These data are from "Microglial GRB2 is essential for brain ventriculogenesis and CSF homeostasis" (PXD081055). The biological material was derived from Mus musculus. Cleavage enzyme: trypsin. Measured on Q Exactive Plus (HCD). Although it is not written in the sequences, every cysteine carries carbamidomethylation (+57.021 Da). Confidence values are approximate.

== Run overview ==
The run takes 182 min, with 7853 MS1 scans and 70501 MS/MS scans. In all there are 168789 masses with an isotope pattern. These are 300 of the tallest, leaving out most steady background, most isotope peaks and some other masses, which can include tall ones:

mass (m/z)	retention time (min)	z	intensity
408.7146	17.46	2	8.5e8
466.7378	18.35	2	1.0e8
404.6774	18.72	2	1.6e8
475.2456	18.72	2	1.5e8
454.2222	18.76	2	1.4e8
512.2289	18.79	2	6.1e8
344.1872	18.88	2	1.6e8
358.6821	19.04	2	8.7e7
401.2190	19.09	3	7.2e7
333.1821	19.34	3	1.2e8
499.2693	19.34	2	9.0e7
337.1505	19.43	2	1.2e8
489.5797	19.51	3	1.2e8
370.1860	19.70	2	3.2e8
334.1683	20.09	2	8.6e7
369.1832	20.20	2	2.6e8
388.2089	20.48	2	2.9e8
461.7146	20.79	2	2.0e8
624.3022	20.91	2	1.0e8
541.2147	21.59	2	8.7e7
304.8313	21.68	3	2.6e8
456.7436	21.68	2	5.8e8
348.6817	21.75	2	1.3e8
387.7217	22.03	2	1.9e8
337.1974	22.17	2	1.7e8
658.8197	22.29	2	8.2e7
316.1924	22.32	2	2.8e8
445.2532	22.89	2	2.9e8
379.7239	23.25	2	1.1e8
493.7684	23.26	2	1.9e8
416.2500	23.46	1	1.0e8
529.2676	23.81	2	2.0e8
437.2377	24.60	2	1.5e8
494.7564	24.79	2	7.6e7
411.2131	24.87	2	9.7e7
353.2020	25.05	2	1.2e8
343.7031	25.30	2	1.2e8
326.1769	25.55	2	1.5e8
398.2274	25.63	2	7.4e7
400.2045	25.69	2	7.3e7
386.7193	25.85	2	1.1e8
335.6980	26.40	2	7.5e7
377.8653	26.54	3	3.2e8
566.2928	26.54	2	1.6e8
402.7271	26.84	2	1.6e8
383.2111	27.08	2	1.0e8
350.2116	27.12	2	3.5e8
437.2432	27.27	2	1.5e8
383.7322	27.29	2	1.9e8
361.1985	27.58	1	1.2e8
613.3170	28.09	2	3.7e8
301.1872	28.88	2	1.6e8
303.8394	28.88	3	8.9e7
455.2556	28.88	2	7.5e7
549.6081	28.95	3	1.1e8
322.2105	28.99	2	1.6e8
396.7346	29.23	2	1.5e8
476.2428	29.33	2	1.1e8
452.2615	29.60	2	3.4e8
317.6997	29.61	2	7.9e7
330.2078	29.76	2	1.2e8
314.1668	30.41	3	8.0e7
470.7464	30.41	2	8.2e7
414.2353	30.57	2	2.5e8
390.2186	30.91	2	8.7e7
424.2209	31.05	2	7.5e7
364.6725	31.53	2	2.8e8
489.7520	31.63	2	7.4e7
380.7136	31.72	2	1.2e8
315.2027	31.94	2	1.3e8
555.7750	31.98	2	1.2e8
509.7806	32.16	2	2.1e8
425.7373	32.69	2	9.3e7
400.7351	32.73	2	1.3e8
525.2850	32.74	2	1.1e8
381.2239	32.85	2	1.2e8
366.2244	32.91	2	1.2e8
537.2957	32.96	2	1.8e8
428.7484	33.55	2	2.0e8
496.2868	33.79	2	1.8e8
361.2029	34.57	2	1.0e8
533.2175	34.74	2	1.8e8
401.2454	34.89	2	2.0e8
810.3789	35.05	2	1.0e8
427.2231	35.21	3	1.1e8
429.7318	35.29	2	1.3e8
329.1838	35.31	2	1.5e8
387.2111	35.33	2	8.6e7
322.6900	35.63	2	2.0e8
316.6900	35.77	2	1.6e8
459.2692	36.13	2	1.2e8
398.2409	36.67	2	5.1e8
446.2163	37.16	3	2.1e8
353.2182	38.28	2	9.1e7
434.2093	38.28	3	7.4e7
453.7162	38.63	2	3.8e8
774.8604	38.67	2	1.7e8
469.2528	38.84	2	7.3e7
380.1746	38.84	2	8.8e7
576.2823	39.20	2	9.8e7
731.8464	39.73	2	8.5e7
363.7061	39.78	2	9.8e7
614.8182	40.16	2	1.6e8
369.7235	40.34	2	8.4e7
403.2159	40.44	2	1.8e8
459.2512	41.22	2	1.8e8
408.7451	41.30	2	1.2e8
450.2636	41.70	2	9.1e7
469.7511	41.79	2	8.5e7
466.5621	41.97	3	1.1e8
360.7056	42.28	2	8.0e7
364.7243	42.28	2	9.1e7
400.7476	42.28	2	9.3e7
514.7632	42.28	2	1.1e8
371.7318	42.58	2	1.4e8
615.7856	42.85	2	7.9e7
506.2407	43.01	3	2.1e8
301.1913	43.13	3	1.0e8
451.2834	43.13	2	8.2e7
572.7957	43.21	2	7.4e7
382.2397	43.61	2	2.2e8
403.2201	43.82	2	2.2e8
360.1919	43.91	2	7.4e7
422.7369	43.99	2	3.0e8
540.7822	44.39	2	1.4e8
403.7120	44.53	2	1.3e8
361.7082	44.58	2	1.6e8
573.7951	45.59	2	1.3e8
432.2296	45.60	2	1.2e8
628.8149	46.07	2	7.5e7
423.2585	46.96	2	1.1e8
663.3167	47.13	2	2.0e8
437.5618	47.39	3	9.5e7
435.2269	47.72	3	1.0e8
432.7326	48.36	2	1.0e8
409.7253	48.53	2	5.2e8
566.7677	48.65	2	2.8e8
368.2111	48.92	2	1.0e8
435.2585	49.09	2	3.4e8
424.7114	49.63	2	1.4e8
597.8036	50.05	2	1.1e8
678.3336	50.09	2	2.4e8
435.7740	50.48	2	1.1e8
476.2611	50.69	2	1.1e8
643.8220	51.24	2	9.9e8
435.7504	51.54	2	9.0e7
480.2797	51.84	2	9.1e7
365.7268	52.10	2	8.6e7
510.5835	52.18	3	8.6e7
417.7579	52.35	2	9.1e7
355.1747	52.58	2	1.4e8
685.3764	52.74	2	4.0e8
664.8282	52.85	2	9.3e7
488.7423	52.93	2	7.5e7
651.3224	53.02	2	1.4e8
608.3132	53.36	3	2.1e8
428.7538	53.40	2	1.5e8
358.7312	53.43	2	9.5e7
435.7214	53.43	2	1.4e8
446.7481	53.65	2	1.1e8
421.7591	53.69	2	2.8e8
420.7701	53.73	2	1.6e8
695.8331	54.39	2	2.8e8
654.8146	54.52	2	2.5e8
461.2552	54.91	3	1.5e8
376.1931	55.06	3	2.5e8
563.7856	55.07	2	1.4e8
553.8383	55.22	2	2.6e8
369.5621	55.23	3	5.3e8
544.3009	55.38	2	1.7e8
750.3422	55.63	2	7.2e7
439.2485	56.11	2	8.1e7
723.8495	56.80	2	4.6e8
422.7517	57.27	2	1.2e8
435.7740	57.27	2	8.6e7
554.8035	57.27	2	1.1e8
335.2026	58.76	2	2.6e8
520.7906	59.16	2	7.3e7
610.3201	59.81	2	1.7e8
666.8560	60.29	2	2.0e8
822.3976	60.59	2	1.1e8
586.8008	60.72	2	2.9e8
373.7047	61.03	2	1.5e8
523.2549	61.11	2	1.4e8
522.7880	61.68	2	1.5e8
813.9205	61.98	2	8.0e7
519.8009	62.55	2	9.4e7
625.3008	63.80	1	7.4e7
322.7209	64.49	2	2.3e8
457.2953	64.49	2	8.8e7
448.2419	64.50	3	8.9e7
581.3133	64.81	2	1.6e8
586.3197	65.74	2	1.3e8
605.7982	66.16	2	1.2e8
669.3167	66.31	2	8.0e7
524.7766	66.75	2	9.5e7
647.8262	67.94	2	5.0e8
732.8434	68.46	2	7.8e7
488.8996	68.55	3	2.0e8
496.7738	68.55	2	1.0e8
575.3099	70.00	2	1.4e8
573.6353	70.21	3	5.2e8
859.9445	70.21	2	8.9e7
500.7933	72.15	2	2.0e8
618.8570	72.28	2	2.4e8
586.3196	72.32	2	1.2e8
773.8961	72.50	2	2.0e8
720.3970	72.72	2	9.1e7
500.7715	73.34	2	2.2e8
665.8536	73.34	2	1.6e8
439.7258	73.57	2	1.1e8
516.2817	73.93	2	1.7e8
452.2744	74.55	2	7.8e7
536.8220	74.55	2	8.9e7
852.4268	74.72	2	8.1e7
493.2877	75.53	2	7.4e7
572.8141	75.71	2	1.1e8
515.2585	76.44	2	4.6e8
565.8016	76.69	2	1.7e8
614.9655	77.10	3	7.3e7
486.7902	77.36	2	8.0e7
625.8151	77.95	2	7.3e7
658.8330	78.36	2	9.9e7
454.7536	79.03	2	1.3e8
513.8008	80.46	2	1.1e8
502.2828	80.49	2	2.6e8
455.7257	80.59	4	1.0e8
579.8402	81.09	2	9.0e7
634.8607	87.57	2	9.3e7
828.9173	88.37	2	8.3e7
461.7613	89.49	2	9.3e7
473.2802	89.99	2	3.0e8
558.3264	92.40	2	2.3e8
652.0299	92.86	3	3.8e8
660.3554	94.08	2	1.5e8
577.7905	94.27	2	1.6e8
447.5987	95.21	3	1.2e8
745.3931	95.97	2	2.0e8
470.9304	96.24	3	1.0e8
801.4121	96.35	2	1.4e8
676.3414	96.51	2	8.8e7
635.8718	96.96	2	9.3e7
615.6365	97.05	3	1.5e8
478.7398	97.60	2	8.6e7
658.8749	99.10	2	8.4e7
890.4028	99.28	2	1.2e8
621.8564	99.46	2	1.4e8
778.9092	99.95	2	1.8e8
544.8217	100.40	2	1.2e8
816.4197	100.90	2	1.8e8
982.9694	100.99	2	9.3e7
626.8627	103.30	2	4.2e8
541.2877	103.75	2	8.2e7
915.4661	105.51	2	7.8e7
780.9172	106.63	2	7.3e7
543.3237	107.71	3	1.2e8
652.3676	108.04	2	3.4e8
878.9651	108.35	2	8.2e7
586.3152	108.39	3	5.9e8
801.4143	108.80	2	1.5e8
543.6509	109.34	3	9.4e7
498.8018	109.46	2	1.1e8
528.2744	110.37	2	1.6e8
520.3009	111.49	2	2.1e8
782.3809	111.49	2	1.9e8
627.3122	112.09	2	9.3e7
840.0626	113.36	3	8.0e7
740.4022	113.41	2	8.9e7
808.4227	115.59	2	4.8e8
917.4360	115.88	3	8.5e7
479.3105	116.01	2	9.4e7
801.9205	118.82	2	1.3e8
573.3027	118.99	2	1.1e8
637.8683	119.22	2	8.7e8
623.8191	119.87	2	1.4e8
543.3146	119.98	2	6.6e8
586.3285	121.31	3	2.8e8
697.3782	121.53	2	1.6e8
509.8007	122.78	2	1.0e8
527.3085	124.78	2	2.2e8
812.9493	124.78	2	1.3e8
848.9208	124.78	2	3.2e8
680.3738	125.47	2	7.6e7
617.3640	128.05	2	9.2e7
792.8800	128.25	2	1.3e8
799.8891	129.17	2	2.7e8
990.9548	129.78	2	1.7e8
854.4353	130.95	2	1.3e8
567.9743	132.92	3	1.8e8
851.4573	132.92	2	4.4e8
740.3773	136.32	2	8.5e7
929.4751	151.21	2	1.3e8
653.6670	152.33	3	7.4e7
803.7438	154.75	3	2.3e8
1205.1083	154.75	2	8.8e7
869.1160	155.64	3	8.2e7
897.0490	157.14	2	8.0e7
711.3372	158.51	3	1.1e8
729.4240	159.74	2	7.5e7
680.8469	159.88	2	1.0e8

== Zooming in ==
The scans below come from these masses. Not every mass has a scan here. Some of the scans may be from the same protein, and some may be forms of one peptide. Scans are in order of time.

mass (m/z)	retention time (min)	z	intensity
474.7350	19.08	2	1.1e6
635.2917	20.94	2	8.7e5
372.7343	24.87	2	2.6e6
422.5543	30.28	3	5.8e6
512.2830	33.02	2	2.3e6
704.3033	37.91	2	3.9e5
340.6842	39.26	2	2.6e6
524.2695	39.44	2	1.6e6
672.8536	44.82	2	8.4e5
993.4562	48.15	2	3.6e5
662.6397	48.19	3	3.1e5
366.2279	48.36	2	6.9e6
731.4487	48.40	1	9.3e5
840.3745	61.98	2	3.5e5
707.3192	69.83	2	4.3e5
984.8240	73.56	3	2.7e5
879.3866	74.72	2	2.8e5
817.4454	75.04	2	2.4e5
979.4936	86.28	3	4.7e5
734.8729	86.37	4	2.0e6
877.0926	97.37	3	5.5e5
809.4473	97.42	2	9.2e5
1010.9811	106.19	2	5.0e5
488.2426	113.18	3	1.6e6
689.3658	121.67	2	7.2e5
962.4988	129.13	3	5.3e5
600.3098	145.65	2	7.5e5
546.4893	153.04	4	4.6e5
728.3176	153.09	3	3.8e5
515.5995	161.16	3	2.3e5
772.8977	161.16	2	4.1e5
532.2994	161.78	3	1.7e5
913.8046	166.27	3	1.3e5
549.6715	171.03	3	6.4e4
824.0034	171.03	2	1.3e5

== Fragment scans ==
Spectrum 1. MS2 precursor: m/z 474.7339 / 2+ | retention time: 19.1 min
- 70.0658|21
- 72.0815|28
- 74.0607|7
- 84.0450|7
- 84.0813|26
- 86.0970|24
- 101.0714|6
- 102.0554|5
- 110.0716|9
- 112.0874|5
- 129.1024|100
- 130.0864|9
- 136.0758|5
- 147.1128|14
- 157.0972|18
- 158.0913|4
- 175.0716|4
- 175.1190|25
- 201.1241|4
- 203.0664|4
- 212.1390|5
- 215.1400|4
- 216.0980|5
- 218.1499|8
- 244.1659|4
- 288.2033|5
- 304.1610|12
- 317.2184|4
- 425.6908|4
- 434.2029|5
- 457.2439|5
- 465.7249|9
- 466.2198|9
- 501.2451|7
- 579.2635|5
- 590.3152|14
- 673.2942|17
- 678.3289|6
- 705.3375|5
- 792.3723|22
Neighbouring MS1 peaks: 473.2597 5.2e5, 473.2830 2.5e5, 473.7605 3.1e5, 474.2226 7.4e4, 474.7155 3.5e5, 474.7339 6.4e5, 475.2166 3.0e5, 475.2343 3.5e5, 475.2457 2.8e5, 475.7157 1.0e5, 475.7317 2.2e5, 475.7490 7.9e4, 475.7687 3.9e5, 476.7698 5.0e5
Assignments:
y1 175.1190
y2 304.1610
b2 216.0980
y1-NH3 158.0913
a1 101.0714
precursor-H2O²⁺ 465.7249
precursor-NH3²⁺ 466.2198
immonium E-H2O 84.0450
immonium K-NH3 84.0813
immonium E 102.0554
immonium R-NH3 112.0874
First choice: QSWKDER
Certainty: 60%

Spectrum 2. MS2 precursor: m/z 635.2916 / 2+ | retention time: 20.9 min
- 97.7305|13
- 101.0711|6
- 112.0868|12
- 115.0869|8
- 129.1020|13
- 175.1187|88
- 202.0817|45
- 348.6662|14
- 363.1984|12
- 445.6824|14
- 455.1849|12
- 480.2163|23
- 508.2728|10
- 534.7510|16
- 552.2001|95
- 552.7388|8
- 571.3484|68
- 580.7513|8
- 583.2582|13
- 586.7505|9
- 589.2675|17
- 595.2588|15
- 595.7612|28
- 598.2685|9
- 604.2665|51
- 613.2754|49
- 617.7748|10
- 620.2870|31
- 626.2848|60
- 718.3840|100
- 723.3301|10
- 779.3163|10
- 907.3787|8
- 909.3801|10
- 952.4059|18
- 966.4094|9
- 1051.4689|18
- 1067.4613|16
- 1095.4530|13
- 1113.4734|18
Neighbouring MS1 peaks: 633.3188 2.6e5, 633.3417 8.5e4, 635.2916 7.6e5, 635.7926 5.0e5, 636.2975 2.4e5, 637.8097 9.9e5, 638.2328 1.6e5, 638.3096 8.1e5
Assignments: no assignments
First choice: unknown

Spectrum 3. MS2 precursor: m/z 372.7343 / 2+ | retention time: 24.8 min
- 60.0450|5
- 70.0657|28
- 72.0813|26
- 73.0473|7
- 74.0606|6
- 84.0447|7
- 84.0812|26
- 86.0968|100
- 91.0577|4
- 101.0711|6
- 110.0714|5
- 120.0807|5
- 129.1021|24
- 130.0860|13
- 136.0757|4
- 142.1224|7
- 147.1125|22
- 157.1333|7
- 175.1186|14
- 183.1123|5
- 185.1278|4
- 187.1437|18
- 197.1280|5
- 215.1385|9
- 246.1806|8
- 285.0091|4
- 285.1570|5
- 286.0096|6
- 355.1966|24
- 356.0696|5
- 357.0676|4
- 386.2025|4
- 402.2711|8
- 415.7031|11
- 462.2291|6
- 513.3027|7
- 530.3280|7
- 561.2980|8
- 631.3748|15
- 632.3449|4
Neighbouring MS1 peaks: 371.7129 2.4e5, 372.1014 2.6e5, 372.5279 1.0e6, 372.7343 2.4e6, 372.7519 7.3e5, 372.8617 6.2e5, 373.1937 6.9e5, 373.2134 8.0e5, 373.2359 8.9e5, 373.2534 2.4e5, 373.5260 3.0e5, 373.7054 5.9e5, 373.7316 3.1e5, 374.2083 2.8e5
Assignments:
y1 147.1125
y2 246.1806
y4 402.2711
y5 530.3280
y6 631.3748
b2 215.1385
y1-H2O 129.1021
y1-NH3 130.0860
y5-NH3 513.3027
b2-H2O 197.1280
a2 187.1437
internal QGV 285.1570
internal TQGV 386.2025
immonium V 72.0813
immonium T 74.0606
immonium Q-NH3 84.0447
immonium K-NH3 84.0812
immonium L/I 86.0968
immonium Q 101.0711
First choice: LTQGVVK
Certainty: 99%

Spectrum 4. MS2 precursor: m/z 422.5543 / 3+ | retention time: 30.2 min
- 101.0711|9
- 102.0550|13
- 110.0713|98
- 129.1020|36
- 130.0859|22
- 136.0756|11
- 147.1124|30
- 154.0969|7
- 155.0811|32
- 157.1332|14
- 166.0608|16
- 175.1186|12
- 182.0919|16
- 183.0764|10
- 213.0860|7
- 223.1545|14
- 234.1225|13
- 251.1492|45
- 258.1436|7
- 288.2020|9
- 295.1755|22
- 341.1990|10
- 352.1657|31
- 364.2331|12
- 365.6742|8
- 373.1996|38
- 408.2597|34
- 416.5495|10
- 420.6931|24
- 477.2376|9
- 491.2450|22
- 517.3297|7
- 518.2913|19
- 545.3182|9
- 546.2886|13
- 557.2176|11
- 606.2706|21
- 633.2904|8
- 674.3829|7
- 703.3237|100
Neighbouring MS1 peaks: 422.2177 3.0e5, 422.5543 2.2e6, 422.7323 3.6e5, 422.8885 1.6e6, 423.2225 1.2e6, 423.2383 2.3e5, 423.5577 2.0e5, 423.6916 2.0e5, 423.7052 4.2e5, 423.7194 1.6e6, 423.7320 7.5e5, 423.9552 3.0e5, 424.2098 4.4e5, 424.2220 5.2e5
Assignments:
y1 147.1124
y4 491.2450
y5 606.2706
y6 703.3237
y6²⁺ 352.1657
y7²⁺ 420.6931
y8²⁺ 477.2376
y1-H2O 129.1020
y1-NH3 130.0859
y2-H2O 258.1436
b2-H2O 182.0919
b2-NH3 183.0764
b3-H2O 295.1755
b4-H2O 408.2597
b5-H2O 545.3182
a1 101.0711
precursor-H2O³⁺ 416.5495
internal PD 213.0860
internal LH-CO 223.1545
internal LH 251.1492
internal ILH 364.2331
internal PDTNE 557.2176
immonium E 102.0550
immonium H 110.0713
First choice: QAILHPDTNEK
Certainty: 99%

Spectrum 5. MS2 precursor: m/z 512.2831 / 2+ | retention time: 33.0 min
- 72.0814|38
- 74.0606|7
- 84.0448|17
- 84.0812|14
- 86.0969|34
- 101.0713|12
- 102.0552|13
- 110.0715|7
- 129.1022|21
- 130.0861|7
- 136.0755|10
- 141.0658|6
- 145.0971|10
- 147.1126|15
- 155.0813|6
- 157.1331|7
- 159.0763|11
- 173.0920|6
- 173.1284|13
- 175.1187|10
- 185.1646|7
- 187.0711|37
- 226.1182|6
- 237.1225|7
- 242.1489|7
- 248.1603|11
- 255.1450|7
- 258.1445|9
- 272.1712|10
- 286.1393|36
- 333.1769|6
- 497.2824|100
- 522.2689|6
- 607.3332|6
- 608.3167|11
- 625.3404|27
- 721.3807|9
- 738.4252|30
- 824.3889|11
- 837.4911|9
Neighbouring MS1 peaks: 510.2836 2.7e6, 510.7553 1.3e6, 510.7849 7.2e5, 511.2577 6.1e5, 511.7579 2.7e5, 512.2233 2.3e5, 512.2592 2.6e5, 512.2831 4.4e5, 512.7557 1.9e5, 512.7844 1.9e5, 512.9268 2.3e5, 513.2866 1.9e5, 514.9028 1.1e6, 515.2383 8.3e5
Assignments:
y1 175.1187
y2 272.1712
y4 497.2824
y5 625.3404
y6 738.4252
y7 837.4911
b2 187.0711
b3 286.1393
y2-NH3 255.1450
y5-NH3 608.3167
a2 159.0763
a3 258.1445
internal QP 226.1182
internal LQ 242.1489
immonium V 72.0814
immonium E-H2O 84.0448
immonium L/I 86.0969
immonium Q 101.0713
immonium E 102.0552
First choice: GEVLQPQPR
Certainty: 99%

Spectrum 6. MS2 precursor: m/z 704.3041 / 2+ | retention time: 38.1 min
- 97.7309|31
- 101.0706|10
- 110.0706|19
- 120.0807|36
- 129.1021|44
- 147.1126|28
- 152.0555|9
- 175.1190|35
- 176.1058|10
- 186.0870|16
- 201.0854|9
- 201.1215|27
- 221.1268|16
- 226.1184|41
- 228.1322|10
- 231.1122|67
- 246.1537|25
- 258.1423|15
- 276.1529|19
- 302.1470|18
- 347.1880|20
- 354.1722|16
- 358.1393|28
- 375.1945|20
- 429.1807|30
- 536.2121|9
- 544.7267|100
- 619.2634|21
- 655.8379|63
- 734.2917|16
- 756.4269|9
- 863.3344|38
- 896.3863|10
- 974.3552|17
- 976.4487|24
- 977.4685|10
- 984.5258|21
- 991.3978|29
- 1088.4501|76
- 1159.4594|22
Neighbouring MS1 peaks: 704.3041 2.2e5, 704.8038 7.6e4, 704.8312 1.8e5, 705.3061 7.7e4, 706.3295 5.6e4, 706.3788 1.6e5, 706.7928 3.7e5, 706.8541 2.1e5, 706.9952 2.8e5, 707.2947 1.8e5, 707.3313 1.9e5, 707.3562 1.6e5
Assignments:
y1 175.1190
y2 246.1537
y3 375.1945
y5 619.2634
y6 734.2917
y7 863.3344
y8 991.3978
y9 1088.4501
y9²⁺ 544.7267
y8-NH3 974.3552
y9-NH3²⁺ 536.2121
b2-H2O 231.1122
b3-H2O 302.1470
a2 221.1268
internal EA 201.0854
internal PQ 226.1184
immonium Q 101.0706
immonium F 120.0807
First choice: FTAPQEDEDEAR
Certainty: 99%

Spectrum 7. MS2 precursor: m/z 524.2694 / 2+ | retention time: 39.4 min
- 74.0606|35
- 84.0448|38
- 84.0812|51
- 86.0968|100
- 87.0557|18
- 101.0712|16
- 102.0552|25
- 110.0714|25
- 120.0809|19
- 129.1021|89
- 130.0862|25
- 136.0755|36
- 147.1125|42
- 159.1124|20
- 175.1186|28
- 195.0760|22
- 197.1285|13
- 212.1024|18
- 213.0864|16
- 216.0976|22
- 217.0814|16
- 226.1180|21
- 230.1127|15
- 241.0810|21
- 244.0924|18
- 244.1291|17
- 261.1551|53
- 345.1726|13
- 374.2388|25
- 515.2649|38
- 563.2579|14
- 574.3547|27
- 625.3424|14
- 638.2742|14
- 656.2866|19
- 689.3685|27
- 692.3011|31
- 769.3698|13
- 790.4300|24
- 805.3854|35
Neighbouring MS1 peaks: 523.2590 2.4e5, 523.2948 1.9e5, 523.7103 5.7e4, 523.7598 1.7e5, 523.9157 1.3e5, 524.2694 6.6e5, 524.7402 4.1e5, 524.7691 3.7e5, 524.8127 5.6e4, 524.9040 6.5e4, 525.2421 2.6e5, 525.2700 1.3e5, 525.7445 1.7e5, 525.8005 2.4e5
Assignments:
y1 147.1125
y2 261.1551
y3 374.2388
y5 574.3547
y7 790.4300
y1-H2O 129.1021
y1-NH3 130.0862
y2-NH3 244.1291
b2-NH3 241.0810
b6-H2O 656.2866
b7-H2O 769.3698
a1 101.0712
a2 230.1127
precursor-H2O²⁺ 515.2649
immonium T 74.0606
immonium E-H2O 84.0448
immonium K-NH3 84.0812
immonium L/I 86.0968
immonium N 87.0557
immonium E 102.0552
First choice: QETDSLLNK
Certainty: 99%

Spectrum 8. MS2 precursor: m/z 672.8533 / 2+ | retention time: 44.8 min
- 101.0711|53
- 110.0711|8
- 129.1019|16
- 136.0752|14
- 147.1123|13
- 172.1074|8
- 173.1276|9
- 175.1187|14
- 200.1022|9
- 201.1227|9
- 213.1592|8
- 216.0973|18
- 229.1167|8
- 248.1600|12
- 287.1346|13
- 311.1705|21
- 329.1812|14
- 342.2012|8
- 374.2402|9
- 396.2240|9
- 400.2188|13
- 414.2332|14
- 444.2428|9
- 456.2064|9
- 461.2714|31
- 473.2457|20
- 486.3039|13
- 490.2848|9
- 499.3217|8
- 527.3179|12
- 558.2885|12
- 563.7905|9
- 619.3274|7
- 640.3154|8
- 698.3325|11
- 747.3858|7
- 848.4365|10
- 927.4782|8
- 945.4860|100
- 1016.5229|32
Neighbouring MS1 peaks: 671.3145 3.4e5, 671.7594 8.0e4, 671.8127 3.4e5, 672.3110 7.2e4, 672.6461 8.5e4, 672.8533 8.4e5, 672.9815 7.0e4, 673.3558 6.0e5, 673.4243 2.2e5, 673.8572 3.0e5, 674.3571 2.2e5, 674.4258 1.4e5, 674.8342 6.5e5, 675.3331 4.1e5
Assignments:
y1 147.1123
y2 248.1600
y4 490.2848
y5 619.3274
y6 747.3858
y7 848.4365
y8 945.4860
y8²⁺ 473.2457
y9 1016.5229
b2 201.1227
b3 329.1812
b4 400.2188
y1-H2O 129.1019
y8-H2O 927.4782
y10-H2O²⁺ 563.7905
b3-H2O 311.1705
a2 173.1276
internal QA-CO 172.1074
internal QA 200.1022
internal SQ 216.0973
internal SQA 287.1346
internal PTQE 456.2064
internal PTQELE 698.3325
immonium Q 101.0711
First choice: LSQAPTQELETK
Certainty: 99%

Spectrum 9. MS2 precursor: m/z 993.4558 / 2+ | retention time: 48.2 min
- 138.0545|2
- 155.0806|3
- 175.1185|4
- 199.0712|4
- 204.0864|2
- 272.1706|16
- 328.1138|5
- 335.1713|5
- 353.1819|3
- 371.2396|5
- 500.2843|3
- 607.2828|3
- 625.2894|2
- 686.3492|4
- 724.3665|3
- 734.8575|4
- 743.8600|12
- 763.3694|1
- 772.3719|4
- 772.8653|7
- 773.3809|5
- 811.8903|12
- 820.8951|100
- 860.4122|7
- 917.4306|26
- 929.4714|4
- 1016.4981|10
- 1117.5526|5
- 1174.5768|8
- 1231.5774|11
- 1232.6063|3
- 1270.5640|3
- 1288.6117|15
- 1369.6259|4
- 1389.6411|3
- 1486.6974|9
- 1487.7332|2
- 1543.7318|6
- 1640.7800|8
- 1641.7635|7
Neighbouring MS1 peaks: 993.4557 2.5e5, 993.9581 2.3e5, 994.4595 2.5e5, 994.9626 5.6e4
Assignments:
y1 175.1185
y2 272.1706
y3 371.2396
y4 500.2843
y6 686.3492
y7 773.3809
y8 860.4122
y9 917.4306
y10 1016.4981
y11 1117.5526
y12 1174.5768
y13 1231.5774
y14 1288.6117
y15 1389.6411
y16 1486.6974
y16²⁺ 743.8600
y17 1543.7318
y17²⁺ 772.3719
y18 1640.7800
y18²⁺ 820.8951
y13-H2O²⁺ 607.2828
y16-H2O²⁺ 734.8575
y17-H2O²⁺ 763.3694
y18-H2O²⁺ 811.8903
b2-H2O 199.0712
b3-H2O 328.1138
internal PG 155.0806
internal PGPT 353.1819
First choice: DTEPGPTGGGTVGSSGEEVPR
Certainty: 99%

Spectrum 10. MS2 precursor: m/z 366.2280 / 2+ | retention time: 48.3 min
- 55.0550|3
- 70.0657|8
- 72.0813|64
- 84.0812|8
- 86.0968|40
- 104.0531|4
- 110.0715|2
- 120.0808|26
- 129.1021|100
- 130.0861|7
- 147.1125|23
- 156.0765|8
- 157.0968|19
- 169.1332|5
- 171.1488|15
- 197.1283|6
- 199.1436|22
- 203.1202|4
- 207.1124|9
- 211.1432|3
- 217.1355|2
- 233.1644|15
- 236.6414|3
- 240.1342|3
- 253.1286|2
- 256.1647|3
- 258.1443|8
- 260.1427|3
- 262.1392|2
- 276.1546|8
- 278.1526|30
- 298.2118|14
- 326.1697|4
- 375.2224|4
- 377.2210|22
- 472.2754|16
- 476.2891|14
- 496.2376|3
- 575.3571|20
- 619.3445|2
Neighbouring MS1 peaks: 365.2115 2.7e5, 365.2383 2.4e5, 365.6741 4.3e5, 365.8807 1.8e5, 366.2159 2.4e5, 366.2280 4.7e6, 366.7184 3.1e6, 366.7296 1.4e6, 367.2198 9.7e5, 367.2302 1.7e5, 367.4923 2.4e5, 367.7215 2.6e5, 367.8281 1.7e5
Assignments:
y1 147.1125
y2 278.1526
y3 377.2210
y4 476.2891
y5 575.3571
b2 157.0968
b3 256.1647
y1-NH3 130.0861
y2-H2O 260.1427
a2 129.1021
internal VV-CO 171.1488
internal VV 199.1436
internal VVV 298.2118
immonium V 72.0813
immonium K-NH3 84.0812
immonium M 104.0531
First choice: GVVVVMK
Certainty: 99%

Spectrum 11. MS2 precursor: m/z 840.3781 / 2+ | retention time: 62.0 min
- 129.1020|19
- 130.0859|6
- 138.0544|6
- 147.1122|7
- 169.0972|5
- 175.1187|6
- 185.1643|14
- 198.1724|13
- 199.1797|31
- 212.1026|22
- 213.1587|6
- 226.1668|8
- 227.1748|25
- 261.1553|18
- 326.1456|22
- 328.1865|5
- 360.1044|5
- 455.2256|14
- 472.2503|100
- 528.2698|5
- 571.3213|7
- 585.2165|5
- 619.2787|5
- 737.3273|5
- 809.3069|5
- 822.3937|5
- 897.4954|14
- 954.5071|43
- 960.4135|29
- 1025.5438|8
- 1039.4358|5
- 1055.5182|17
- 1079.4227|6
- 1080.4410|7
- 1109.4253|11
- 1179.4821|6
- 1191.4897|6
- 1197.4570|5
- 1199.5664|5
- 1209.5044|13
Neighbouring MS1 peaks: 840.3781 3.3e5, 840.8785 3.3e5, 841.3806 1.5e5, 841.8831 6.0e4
Assignments:
y1 147.1122
y5 619.2787
y8 960.4135
b2 213.1587
b3 328.1865
y1-H2O 129.1020
y1-NH3 130.0859
a2 185.1643
First choice: LVDEDFPEDCSPQK isolated at M+1
Certainty: 70%

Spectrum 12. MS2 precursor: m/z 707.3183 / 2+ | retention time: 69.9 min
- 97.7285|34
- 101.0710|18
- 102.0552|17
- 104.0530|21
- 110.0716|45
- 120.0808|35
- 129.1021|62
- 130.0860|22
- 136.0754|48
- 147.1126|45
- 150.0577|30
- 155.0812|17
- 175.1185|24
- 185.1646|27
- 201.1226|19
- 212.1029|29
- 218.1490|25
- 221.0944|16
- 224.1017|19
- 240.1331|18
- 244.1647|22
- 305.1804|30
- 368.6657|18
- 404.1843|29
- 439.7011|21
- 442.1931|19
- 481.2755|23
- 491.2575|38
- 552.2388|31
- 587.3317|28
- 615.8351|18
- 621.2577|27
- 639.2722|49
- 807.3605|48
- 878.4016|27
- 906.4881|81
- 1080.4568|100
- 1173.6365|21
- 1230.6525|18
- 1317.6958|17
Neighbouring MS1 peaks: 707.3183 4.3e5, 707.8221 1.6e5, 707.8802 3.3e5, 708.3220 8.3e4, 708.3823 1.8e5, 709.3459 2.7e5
Assignments:
y1 150.0577
y2 221.0944
b5 552.2388
b6 639.2722
b7²⁺ 368.6657
b8 807.3605
b8²⁺ 404.1843
b9 878.4016
b9²⁺ 439.7011
b11 1080.4568
b6-H2O 621.2577
internal PAA 240.1331
internal PAASD 442.1931
immonium E 102.0552
immonium M 104.0530
immonium H 110.0716
First choice: HGEEVSPAASDLAM
Certainty: 99%

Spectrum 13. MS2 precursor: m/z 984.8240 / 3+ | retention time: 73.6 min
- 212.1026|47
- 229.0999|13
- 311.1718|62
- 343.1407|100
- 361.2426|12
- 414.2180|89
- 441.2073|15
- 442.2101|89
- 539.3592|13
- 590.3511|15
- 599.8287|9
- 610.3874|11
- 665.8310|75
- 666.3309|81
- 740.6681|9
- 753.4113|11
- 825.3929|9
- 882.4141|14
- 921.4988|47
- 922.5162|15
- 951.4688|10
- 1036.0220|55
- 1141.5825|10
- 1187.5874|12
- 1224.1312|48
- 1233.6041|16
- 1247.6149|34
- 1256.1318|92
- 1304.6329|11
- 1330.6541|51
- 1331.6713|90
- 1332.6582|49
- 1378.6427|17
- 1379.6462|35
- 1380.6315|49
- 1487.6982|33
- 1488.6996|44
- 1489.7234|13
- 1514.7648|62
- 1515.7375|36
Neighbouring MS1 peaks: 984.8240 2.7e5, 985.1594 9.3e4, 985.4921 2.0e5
Assignments:
y3 361.2426
y5 590.3511
y6 753.4113
y8 921.4988
y10 1187.5874
y13 1514.7648
y18²⁺ 1036.0220
y22²⁺ 1256.1318
b2 229.0999
b3 343.1407
b4 442.2101
b8 882.4141
y20-H2O²⁺ 1141.5825
y22-CH4SO²⁺ 1224.1312
y22-NH3²⁺ 1247.6149
a4 414.2180
internal PNV 311.1718
internal PNTQ 441.2073
First choice: MPNVPNTQPAIM[Oxidation]KPTEEHPAYTQITK
Certainty: 90%

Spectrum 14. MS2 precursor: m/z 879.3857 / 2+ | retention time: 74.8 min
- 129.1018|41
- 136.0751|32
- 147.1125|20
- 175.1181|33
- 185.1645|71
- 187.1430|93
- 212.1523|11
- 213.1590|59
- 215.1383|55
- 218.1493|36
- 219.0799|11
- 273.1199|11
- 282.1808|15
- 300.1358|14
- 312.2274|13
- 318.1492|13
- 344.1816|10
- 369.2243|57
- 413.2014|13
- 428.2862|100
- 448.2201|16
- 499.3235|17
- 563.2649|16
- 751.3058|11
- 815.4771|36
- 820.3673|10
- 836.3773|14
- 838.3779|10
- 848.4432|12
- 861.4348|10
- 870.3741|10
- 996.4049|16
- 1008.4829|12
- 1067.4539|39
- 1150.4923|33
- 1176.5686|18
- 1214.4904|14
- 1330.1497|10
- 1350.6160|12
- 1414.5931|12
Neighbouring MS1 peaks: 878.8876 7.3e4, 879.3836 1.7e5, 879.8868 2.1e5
Assignments:
y1 147.1125
y2 218.1493
y5 563.2649
y7 836.3773
y8 996.4049
y9 1067.4539
y10 1214.4904
y12 1414.5931
b2 215.1383
b3 344.1816
y1-H2O 129.1018
b4-H2O 413.2014
a2 187.1430
precursor-H2O²⁺ 870.3741
First choice: TLESIM[Oxidation]ACCLSEEAK
Certainty: 90%

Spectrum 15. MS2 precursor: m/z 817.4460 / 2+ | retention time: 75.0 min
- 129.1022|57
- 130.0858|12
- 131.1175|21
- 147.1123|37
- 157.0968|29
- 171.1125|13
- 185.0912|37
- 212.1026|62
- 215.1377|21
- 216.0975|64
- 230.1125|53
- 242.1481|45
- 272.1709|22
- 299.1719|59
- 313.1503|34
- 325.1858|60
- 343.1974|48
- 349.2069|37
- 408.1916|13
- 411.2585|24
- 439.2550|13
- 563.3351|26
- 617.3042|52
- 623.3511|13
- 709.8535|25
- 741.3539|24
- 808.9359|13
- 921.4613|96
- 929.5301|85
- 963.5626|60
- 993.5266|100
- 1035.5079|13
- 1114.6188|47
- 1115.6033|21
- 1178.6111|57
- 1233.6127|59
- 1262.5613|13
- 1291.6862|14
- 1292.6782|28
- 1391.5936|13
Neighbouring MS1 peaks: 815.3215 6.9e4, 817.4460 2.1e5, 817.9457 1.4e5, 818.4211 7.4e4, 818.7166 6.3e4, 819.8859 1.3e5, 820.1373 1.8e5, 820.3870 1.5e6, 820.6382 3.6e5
Assignments:
y1 147.1123
y3 349.2069
y5 563.3351
y9 993.5266
y11 1178.6111
y12 1291.6862
b2 230.1125
b3 343.1974
y1-H2O 129.1022
y1-NH3 130.0858
y9-CH4SO 929.5301
b2-H2O 212.1026
b3-H2O 325.1858
b4-NH3 439.2550
b6-H2O 623.3511
precursor-NH3²⁺ 808.9359
internal IGQ 299.1719
First choice: QTIIGQPM[Oxidation]SVTITTK
Certainty: 99%
Apparently also in the isolation window: TNPSPTNPFSSDLQK/2 at m/z 816.90, with b2 216.0975, b3 313.1503, y8 921.4613, y9 1035.5079, y11 1233.6127

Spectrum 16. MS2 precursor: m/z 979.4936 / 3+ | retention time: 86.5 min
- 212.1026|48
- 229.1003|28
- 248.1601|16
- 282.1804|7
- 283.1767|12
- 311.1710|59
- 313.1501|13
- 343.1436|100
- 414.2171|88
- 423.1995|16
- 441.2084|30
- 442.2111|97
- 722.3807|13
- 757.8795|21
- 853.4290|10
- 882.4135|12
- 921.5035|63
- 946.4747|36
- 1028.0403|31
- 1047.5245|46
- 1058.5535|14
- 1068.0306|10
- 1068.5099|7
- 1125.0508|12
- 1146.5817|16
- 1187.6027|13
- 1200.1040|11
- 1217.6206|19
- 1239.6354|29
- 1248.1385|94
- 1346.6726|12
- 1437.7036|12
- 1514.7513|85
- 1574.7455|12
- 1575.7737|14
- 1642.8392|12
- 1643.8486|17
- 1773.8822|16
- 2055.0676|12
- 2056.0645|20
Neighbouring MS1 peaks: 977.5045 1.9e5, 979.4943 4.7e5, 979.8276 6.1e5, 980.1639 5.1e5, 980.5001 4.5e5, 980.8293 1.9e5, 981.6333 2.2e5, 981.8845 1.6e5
Compared with scan 13, the neutral mass is about 15.99 Da lighter. The peaks in common include that scan's b2, b3, b4, b8, y8, y10 and y13. Moved by the same mass, divided by the ion's charge: scan 13's y18²⁺ to 1028.0403, y22²⁺ to 1248.1385.
Assignments:
y2 248.1601
y8 921.5035
y9 1058.5535
y10 1187.6027
y13 1514.7513
y13²⁺ 757.8795
y14 1642.8392
y15 1773.8822
y18 2055.0676
y18²⁺ 1028.0403
y22²⁺ 1248.1385
b2 229.1003
b3 343.1436
b4 442.2111
b8 882.4135
a4 414.2171
internal PN 212.1026
internal PAI 282.1804
internal PNV 311.1710
internal PNT 313.1501
internal PNTQ 441.2084
y14 M+1 1643.8486
y18 M+1 2056.0645
First choice: MPNVPNTQPAIMKPTEEHPAYTQITK
Certainty: 90%

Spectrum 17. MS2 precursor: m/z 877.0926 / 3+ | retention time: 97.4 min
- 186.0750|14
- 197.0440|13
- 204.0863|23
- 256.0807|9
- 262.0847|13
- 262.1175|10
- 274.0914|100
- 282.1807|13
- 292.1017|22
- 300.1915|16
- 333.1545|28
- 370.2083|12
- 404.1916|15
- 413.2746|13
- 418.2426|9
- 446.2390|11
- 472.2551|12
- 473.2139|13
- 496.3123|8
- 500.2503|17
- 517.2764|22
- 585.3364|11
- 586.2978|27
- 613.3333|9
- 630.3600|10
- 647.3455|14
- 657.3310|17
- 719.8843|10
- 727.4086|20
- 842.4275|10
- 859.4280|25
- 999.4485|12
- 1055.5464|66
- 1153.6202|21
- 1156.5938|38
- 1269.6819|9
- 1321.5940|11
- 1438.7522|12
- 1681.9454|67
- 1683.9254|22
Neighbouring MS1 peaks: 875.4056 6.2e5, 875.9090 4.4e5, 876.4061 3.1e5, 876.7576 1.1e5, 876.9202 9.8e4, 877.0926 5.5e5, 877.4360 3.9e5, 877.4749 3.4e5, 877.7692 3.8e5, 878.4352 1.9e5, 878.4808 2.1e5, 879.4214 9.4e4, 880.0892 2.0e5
Assignments:
y4 418.2426
y6 647.3455
y8 859.4280
y10 1055.5464
y11 1156.5938
y12 1269.6819
b3 300.1915
b4 413.2746
b3-H2O 282.1807
HexNAc-H2O oxonium 186.0750
HexNAc oxonium 204.0863
NeuAc-H2O oxonium 274.0914
NeuAc oxonium 292.1017
Y0 1681.9454
First choice: LSVLITPVPDTQAATR plus O-linked sugar of composition HexNAc1Hex1NeuAc2 (+947.323 Da), site not determined
Certainty: 90%

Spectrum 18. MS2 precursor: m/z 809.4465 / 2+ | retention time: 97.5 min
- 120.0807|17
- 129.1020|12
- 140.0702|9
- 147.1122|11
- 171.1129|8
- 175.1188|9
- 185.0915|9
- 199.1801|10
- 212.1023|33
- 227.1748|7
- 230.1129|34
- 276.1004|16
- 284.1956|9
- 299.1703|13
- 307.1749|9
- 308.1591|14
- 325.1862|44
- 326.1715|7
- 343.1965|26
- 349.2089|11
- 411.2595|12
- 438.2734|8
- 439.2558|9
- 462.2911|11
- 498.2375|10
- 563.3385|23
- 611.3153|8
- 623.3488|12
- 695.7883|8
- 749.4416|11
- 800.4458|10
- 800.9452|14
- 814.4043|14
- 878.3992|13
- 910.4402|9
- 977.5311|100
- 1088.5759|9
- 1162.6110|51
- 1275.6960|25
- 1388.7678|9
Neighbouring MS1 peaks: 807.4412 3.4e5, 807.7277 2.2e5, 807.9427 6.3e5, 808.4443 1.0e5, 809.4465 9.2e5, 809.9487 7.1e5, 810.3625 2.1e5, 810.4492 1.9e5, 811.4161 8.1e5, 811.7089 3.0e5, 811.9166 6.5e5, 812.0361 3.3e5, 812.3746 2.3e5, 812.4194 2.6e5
Against scan 15, the neutral mass is about 16.00 Da lighter. Recurring here: that scan's b2, b3, y1, y3 and y5. Shifted by that mass: that scan's y9 to 977.5311, y11 to 1162.6110, y12 to 1275.6960.
Assignments:
y1 147.1122
y3 349.2089
y4 462.2911
y5 563.3385
y7 749.4416
y9 977.5311
y11 1162.6110
y12 1275.6960
y13 1388.7678
b2 230.1129
b3 343.1965
y1-H2O 129.1020
b2-H2O 212.1023
b3-H2O 325.1862
b3-NH3 326.1715
b4-H2O 438.2734
b4-NH3 439.2558
b6-H2O 623.3488
precursor-H2O²⁺ 800.4458
internal IG 171.1129
internal II-CO 199.1801
internal II 227.1748
internal IIG 284.1956
internal IGQ 299.1703
precursor-H2O²⁺ M+1 800.9452
First choice: QTIIGQPMSVTITTK
Certainty: 99%

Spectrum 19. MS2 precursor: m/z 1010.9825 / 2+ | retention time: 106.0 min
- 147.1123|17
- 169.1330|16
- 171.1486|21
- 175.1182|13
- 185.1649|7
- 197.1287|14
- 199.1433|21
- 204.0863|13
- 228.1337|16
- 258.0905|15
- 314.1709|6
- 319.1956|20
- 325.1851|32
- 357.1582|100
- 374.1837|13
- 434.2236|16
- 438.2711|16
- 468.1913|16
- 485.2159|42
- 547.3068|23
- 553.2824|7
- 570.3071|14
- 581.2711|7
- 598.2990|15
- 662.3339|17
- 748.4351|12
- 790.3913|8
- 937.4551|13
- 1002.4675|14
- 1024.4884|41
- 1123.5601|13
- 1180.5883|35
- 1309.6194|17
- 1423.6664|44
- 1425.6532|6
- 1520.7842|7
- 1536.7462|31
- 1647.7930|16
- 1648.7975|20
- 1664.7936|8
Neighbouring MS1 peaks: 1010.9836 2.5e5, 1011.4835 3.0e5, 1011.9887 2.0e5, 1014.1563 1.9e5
Assignments:
y1 147.1123
y3 319.1956
y4 434.2236
y5 547.3068
y6 662.3339
y7 790.3913
y8 937.4551
y9 1024.4884
y10 1123.5601
y11 1180.5883
y12 1309.6194
y13 1423.6664
y14 1536.7462
y15 1664.7936
b2 258.0905
b3 357.1582
b4 485.2159
b5 598.2990
y10-H2O²⁺ 553.2824
y15-NH3 1647.7930
b4-NH3 468.1913
b5-NH3 581.2711
a5 570.3071
precursor-NH3²⁺ 1002.4675
internal PV-CO 169.1330
internal PV 197.1287
internal VQ 228.1337
internal PVQ 325.1851
internal PVQL 438.2711
y15-NH3 M+1 1648.7975
First choice: CPVQLNEGVSFQDLDTAK
Certainty: 99%

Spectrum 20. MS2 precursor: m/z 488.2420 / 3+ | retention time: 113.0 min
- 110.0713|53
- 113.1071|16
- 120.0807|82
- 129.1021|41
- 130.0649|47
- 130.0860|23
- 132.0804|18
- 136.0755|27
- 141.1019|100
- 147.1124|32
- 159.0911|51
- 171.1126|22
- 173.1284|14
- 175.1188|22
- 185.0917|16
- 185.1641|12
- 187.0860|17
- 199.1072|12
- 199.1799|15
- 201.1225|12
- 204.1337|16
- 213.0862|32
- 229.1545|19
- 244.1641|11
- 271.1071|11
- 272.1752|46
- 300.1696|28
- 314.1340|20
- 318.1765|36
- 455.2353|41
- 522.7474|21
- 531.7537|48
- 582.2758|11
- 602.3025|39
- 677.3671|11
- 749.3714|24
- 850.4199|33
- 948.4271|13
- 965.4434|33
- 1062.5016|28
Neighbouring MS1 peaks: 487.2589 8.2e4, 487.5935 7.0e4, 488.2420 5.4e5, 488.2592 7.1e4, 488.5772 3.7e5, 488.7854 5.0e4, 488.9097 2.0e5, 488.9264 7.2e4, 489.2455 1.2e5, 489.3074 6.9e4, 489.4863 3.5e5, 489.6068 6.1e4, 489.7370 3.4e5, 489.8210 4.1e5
Assignments:
y1 147.1124
y2 204.1337
y3 318.1765
y4 455.2353
y5 602.3025
y6 749.3714
y7 850.4199
y8 965.4434
y9 1062.5016
y9²⁺ 531.7537
y10²⁺ 582.2758
b2 300.1696
y1-H2O 129.1021
y1-NH3 130.0860
y8-NH3 948.4271
y9-H2O²⁺ 522.7474
a2 272.1752
internal TP-CO 171.1126
internal PD-CO 185.0917
internal TP 199.1072
internal PD 213.0862
internal TPD 314.1340
immonium H 110.0713
immonium F 120.0807
immonium W 159.0911
First choice: IWTPDTFFHNGK
Certainty: 99%

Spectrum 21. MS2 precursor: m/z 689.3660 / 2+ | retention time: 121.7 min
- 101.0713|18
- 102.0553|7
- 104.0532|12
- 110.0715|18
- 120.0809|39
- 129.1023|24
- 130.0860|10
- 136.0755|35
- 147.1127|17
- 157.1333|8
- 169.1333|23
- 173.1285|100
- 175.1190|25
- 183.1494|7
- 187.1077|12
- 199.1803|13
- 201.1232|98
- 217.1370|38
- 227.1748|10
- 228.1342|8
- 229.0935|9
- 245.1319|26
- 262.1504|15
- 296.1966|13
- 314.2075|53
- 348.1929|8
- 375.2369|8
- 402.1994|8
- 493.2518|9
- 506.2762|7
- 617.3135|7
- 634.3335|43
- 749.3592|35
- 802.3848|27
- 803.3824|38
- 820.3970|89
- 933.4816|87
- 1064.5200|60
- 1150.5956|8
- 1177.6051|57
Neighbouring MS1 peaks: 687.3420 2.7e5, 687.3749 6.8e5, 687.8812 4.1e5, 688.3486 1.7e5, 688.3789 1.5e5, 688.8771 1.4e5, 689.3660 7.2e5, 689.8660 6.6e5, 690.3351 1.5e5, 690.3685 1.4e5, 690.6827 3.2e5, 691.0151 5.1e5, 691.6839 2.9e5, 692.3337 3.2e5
Assignments:
y1 175.1190
y2 262.1504
y3 375.2369
y4 506.2762
y5 634.3335
y6 749.3592
y7 820.3970
y8 933.4816
y9 1064.5200
y10 1177.6051
b2 201.1232
b3 314.2075
y7-H2O 802.3848
b3-H2O 296.1966
a2 173.1285
internal LM-CO 217.1370
internal LM 245.1319
immonium Q 101.0713
immonium M 104.0532
First choice: TVLMLADQMISR
Certainty: 99%

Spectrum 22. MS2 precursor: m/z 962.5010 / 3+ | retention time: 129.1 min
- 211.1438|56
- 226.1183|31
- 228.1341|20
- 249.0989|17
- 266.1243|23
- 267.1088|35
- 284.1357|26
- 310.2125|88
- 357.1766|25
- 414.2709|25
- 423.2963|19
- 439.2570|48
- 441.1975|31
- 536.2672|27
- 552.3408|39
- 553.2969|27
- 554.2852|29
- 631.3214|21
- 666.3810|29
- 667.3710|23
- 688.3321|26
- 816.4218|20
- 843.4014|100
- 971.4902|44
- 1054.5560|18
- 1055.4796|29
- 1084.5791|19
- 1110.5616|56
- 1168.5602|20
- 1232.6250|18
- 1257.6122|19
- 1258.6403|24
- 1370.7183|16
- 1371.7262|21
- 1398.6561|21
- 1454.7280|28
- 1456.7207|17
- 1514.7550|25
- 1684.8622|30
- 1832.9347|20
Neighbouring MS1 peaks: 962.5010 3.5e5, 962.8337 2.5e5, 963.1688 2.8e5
Assignments:
y2 284.1357
y5 631.3214
y7 843.4014
y8 971.4902
y9 1084.5791
y13 1514.7550
y15 1684.8622
y19²⁺ 1110.5616
b2 211.1438
b3 310.2125
b4 423.2963
b5 552.3408
b6 666.3810
b9 1054.5560
b11 1258.6403
b12 1371.7262
y2-H2O 266.1243
y2-NH3 267.1088
internal PQ 226.1183
internal VQ 228.1341
internal IEN 357.1766
internal PVIE 439.2570
internal PVIEN 553.2969
internal PDTFVQ 688.3321
First choice: IPVIENPQYFGITNSQLKPDTFVQH
Certainty: 98%

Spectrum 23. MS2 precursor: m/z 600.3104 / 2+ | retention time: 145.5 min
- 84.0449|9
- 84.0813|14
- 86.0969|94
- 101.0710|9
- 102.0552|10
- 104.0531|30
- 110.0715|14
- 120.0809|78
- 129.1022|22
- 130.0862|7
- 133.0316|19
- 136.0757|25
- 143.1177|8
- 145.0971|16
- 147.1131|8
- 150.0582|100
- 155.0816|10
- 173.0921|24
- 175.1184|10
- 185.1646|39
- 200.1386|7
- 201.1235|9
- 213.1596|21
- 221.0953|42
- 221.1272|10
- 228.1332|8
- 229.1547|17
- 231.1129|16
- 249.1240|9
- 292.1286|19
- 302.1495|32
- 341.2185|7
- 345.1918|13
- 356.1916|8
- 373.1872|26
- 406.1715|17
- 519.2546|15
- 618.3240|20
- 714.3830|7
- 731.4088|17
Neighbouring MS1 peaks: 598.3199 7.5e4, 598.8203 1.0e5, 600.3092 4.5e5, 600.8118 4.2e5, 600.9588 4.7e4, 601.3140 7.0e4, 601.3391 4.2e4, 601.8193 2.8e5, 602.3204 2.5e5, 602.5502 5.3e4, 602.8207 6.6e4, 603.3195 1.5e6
Assignments:
y1 150.0582
y2 221.0953
b2 213.1596
b5 618.3240
b6 731.4088
b6-NH3 714.3830
a2 185.1646
internal TA-CO 145.0971
internal TA-H2O 155.0816
internal TA 173.0921
internal NI-CO 200.1386
internal FT-CO 221.1272
internal NI 228.1332
internal FT-H2O 231.1129
internal FT 249.1240
internal YQ 292.1286
internal QNI 356.1916
internal YQN 406.1715
internal YQNI 519.2546
immonium Q-NH3 84.0449
immonium L/I 86.0969
immonium Q 101.0710
immonium M 104.0531
immonium F 120.0809
immonium Y 136.0757
First choice: LVYQNIFTAM
Certainty: 99%

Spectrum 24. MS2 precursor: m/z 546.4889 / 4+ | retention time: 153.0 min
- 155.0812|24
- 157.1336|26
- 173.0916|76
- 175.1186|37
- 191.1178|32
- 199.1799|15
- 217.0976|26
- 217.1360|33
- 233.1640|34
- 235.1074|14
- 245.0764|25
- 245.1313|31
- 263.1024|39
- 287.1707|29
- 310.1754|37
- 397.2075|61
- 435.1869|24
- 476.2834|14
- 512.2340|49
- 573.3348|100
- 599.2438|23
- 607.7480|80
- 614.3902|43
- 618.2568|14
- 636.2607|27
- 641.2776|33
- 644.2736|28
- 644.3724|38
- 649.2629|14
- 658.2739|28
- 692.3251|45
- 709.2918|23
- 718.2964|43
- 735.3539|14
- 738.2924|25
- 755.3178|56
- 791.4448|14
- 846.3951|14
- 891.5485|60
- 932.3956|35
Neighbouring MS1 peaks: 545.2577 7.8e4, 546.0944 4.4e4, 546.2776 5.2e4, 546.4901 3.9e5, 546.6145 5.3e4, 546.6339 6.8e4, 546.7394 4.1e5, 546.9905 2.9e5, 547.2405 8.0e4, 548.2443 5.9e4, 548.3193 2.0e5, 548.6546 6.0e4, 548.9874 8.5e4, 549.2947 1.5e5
Assignments:
y2 310.1754
y3 397.2075
y4 512.2340
y5 641.2776
y6 755.3178
y10²⁺ 618.2568
y12²⁺ 718.2964
y16²⁺ 932.3956
b2 173.0916
b4 435.1869
y6-NH3 738.2924
y12-H2O²⁺ 709.2918
b2-H2O 155.0812
First choice: TAFDEAIAELDTLNEDSYK + a calcium ion in place of two protons (+37.947 Da) (site open)
Certainty: 90%

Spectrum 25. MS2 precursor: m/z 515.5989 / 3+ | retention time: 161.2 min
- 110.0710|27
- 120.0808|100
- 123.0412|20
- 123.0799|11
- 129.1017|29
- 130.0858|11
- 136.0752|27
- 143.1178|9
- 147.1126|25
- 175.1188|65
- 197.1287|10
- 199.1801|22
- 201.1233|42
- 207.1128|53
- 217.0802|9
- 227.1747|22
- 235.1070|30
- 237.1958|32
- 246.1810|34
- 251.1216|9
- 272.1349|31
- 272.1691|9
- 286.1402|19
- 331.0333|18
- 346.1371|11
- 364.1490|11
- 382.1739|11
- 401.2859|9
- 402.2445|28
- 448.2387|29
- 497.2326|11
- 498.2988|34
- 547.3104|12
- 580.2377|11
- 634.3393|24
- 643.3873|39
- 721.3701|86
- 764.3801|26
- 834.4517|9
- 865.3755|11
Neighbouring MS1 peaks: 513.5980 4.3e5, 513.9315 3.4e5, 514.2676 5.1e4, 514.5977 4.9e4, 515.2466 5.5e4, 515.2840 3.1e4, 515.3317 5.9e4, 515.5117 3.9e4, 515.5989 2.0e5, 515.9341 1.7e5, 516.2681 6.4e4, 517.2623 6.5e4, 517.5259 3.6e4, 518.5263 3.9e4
Assignments:
y1 147.1126
y2 246.1810
y4 448.2387
y5 547.3104
y6 634.3393
y7 721.3701
y8 834.4517
b2 235.1070
b3 382.1739
y1-H2O 129.1017
y1-NH3 130.0858
b5-H2O 580.2377
a2 207.1128
internal II-CO 199.1801
internal IS 201.1233
internal SE 217.0802
internal II 227.1747
internal FSE-H2O 346.1371
internal FSE 364.1490
immonium F 120.0808
First choice: SFFSEIISSVSDVK
Certainty: 99%

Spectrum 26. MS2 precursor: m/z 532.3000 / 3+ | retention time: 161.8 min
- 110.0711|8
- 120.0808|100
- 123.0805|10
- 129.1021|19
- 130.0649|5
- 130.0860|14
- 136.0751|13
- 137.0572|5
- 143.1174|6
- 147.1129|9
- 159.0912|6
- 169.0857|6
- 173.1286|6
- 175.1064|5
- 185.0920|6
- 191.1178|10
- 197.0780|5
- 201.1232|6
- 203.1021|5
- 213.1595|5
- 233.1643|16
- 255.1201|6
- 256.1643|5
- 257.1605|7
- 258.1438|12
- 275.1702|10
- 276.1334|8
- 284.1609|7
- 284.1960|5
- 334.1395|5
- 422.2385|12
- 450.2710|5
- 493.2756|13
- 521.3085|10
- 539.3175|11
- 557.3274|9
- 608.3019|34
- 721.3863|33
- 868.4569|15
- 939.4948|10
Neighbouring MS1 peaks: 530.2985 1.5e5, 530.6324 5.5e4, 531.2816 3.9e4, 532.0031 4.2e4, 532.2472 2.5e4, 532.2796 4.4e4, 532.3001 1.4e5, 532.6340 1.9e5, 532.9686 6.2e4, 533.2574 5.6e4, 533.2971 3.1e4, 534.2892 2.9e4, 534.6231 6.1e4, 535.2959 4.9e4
Assignments:
y1 147.1129
y2 275.1702
y3 422.2385
y4 493.2756
y5 608.3019
y6 721.3863
y7 868.4569
y8 939.4948
b2 203.1021
b6 557.3274
y1-H2O 129.1021
y1-NH3 130.0860
y2-H2O 257.1605
y2-NH3 258.1438
b2-H2O 185.0920
b3-H2O 284.1609
b6-H2O 539.3175
a2 175.1064
internal TV-CO 173.1286
internal TV 201.1232
internal VL 213.1595
internal LAA 256.1643
internal FQ 276.1334
internal VLA 284.1960
internal DAF 334.1395
immonium F 120.0808
First choice: TTVLAAVAFLDAFQK
Certainty: 99%

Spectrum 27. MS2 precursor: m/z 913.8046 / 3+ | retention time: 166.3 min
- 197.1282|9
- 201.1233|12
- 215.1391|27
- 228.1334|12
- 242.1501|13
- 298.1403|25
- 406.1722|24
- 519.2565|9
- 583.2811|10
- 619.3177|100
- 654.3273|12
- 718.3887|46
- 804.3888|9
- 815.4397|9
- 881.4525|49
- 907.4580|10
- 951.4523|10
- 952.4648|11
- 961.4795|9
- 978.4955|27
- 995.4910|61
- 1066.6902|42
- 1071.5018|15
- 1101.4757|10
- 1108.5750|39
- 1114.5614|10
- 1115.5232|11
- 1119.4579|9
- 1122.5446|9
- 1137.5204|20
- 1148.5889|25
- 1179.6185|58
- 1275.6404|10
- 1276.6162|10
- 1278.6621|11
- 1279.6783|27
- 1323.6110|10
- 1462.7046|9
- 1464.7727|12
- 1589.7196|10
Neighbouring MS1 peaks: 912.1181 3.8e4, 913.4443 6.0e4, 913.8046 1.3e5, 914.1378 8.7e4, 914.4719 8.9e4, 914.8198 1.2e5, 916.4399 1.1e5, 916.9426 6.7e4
Assignments:
y5 619.3177
y6 718.3887
y7 881.4525
y8 995.4910
y9 1108.5750
y10 1179.6185
y11 1278.6621
y12 1464.7727
b3 406.1722
b4 519.2565
b7 907.4580
b8 978.4955
b11 1275.6404
y22-H2O²⁺ 1279.6783
b8-NH3 961.4795
internal VP 197.1282
internal LN 228.1334
internal QI 242.1501
internal PAE 298.1403
internal PAEWVA 654.3273
First choice: YNQIQLFAPAEWVALNYVPFAER
Certainty: 99%

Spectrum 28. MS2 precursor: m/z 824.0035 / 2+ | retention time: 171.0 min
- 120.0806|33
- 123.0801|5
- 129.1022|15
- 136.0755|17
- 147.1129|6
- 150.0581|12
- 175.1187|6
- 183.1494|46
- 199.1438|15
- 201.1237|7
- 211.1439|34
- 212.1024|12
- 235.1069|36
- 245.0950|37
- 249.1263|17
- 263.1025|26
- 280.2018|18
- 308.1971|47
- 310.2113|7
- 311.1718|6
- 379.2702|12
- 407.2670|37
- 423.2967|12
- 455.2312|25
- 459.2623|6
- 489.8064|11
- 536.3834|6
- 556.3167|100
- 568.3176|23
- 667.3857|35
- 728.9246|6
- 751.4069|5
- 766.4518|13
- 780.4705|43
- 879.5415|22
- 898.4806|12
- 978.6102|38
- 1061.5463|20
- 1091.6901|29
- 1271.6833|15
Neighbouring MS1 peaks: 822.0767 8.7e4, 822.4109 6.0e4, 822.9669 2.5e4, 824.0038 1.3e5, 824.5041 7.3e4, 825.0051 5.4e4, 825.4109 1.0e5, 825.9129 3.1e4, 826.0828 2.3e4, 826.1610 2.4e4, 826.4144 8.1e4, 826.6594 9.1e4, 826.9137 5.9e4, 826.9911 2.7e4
Assignments:
y1 150.0581
y2 249.1263
y4 459.2623
b2 199.1438
b5 556.3167
b7 766.4518
b8 879.5415
b9 978.6102
b10 1091.6901
internal LPP 308.1971
internal VLP 310.2113
internal VLPP 407.2670
internal PILV 423.2967
internal LPM[Oxidation]P 455.2312
internal PILVL 536.3834
internal PM[Oxidation]PIL 568.3176
internal PM[Oxidation]PILV 667.3857
First choice: VVLPM[Oxidation]PILVLPPIVM
Certainty: 98%

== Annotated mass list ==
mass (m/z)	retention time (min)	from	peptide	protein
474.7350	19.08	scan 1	QSWKDER (uncertain)	Gabra1 (or a close relative), if the peptide is right
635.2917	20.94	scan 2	unknown	-
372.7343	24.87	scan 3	LTQGVVK	Uba3
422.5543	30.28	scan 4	QAILHPDTNEK	Sfxn5
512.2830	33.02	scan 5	GEVLQPQPR	Comtd1
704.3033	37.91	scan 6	FTAPQEDEDEAR	Mast1
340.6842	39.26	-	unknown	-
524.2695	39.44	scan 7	QETDSLLNK	Sms
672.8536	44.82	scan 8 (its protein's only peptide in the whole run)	LSQAPTQELETK	Slc29a2 (rests on one peptide)
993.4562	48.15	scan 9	DTEPGPTGGGTVGSSGEEVPR	Mtss2
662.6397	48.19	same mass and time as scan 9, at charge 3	DTEPGPTGGGTVGSSGEEVPR	Mtss2
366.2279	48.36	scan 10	GVVVVMK	Rpl28
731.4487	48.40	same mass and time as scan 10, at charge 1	GVVVVMK	Rpl28
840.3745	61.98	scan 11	LVDEDFPEDCSPQK isolated at M+1 (uncertain)	Rimoc1, if the peptide is right
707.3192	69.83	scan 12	HGEEVSPAASDLAM	Mtss2
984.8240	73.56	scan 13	MPNVPNTQPAIM[Oxidation]KPTEEHPAYTQITK	Scamp1
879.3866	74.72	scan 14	TLESIM[Oxidation]ACCLSEEAK	Gnaq
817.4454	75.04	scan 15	QTIIGQPM[Oxidation]SVTITTK	Trim2
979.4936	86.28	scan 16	MPNVPNTQPAIMKPTEEHPAYTQITK	Scamp1
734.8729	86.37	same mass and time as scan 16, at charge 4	MPNVPNTQPAIMKPTEEHPAYTQITK	Scamp1
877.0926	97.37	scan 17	LSVLITPVPDTQAATR with O-linked sugar of composition HexNAc1Hex1NeuAc2 (+947.323 Da) (unlocalised)	Cx3cl1
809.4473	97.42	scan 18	QTIIGQPMSVTITTK	Trim2
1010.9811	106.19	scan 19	CPVQLNEGVSFQDLDTAK	Rimoc1
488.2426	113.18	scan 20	IWTPDTFFHNGK	Gabra1 (or a close relative)
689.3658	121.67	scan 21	TVLMLADQMISR	Csnk1a1
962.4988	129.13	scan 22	IPVIENPQYFGITNSQLKPDTFVQH	Ntrk2
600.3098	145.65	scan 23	LVYQNIFTAM	Gnaq (or a close relative)
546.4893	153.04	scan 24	TAFDEAIAELDTLNEDSYK and a calcium ion in place of two protons (+37.947 Da), position not fixed by the fragments	Ywhaq
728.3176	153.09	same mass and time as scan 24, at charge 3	TAFDEAIAELDTLNEDSYK and a calcium ion in place of two protons (+37.947 Da), position not fixed by the fragments	Ywhaq
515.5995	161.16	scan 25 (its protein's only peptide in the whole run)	SFFSEIISSVSDVK	Ppp2r2c (rests on one peptide)
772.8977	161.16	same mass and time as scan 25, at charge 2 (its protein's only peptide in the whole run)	SFFSEIISSVSDVK	Ppp2r2c (rests on one peptide)
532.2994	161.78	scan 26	TTVLAAVAFLDAFQK	Mtss2
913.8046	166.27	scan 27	YNQIQLFAPAEWVALNYVPFAER	Mon2
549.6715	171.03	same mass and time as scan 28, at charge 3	VVLPM[Oxidation]PILVLPPIVM	Sfxn5
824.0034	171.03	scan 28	VVLPM[Oxidation]PILVLPPIVM	Sfxn5

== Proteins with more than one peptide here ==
- Scans 4 and 28: 2 peptides of Sideroflexin-5 (Sfxn5, Q925N0). These scans cover residues 94-104 and 259-273 of its 342 residues.
- Scans 9, 12 and 26: 3 peptides of Protein MTSS 2 (Mtss2, Q6P9S0). These scans cover residues 45-59, 367-387 and 399-412 of its 715 residues.
- Scans 14 and 23: 2 peptides of Guanine nucleotide-binding protein G(q) subunit alpha (Gnaq, P21279). These scans cover residues 2-16 and 78-87 of its 359 residues. 1 of the peptides could also come from a close relative.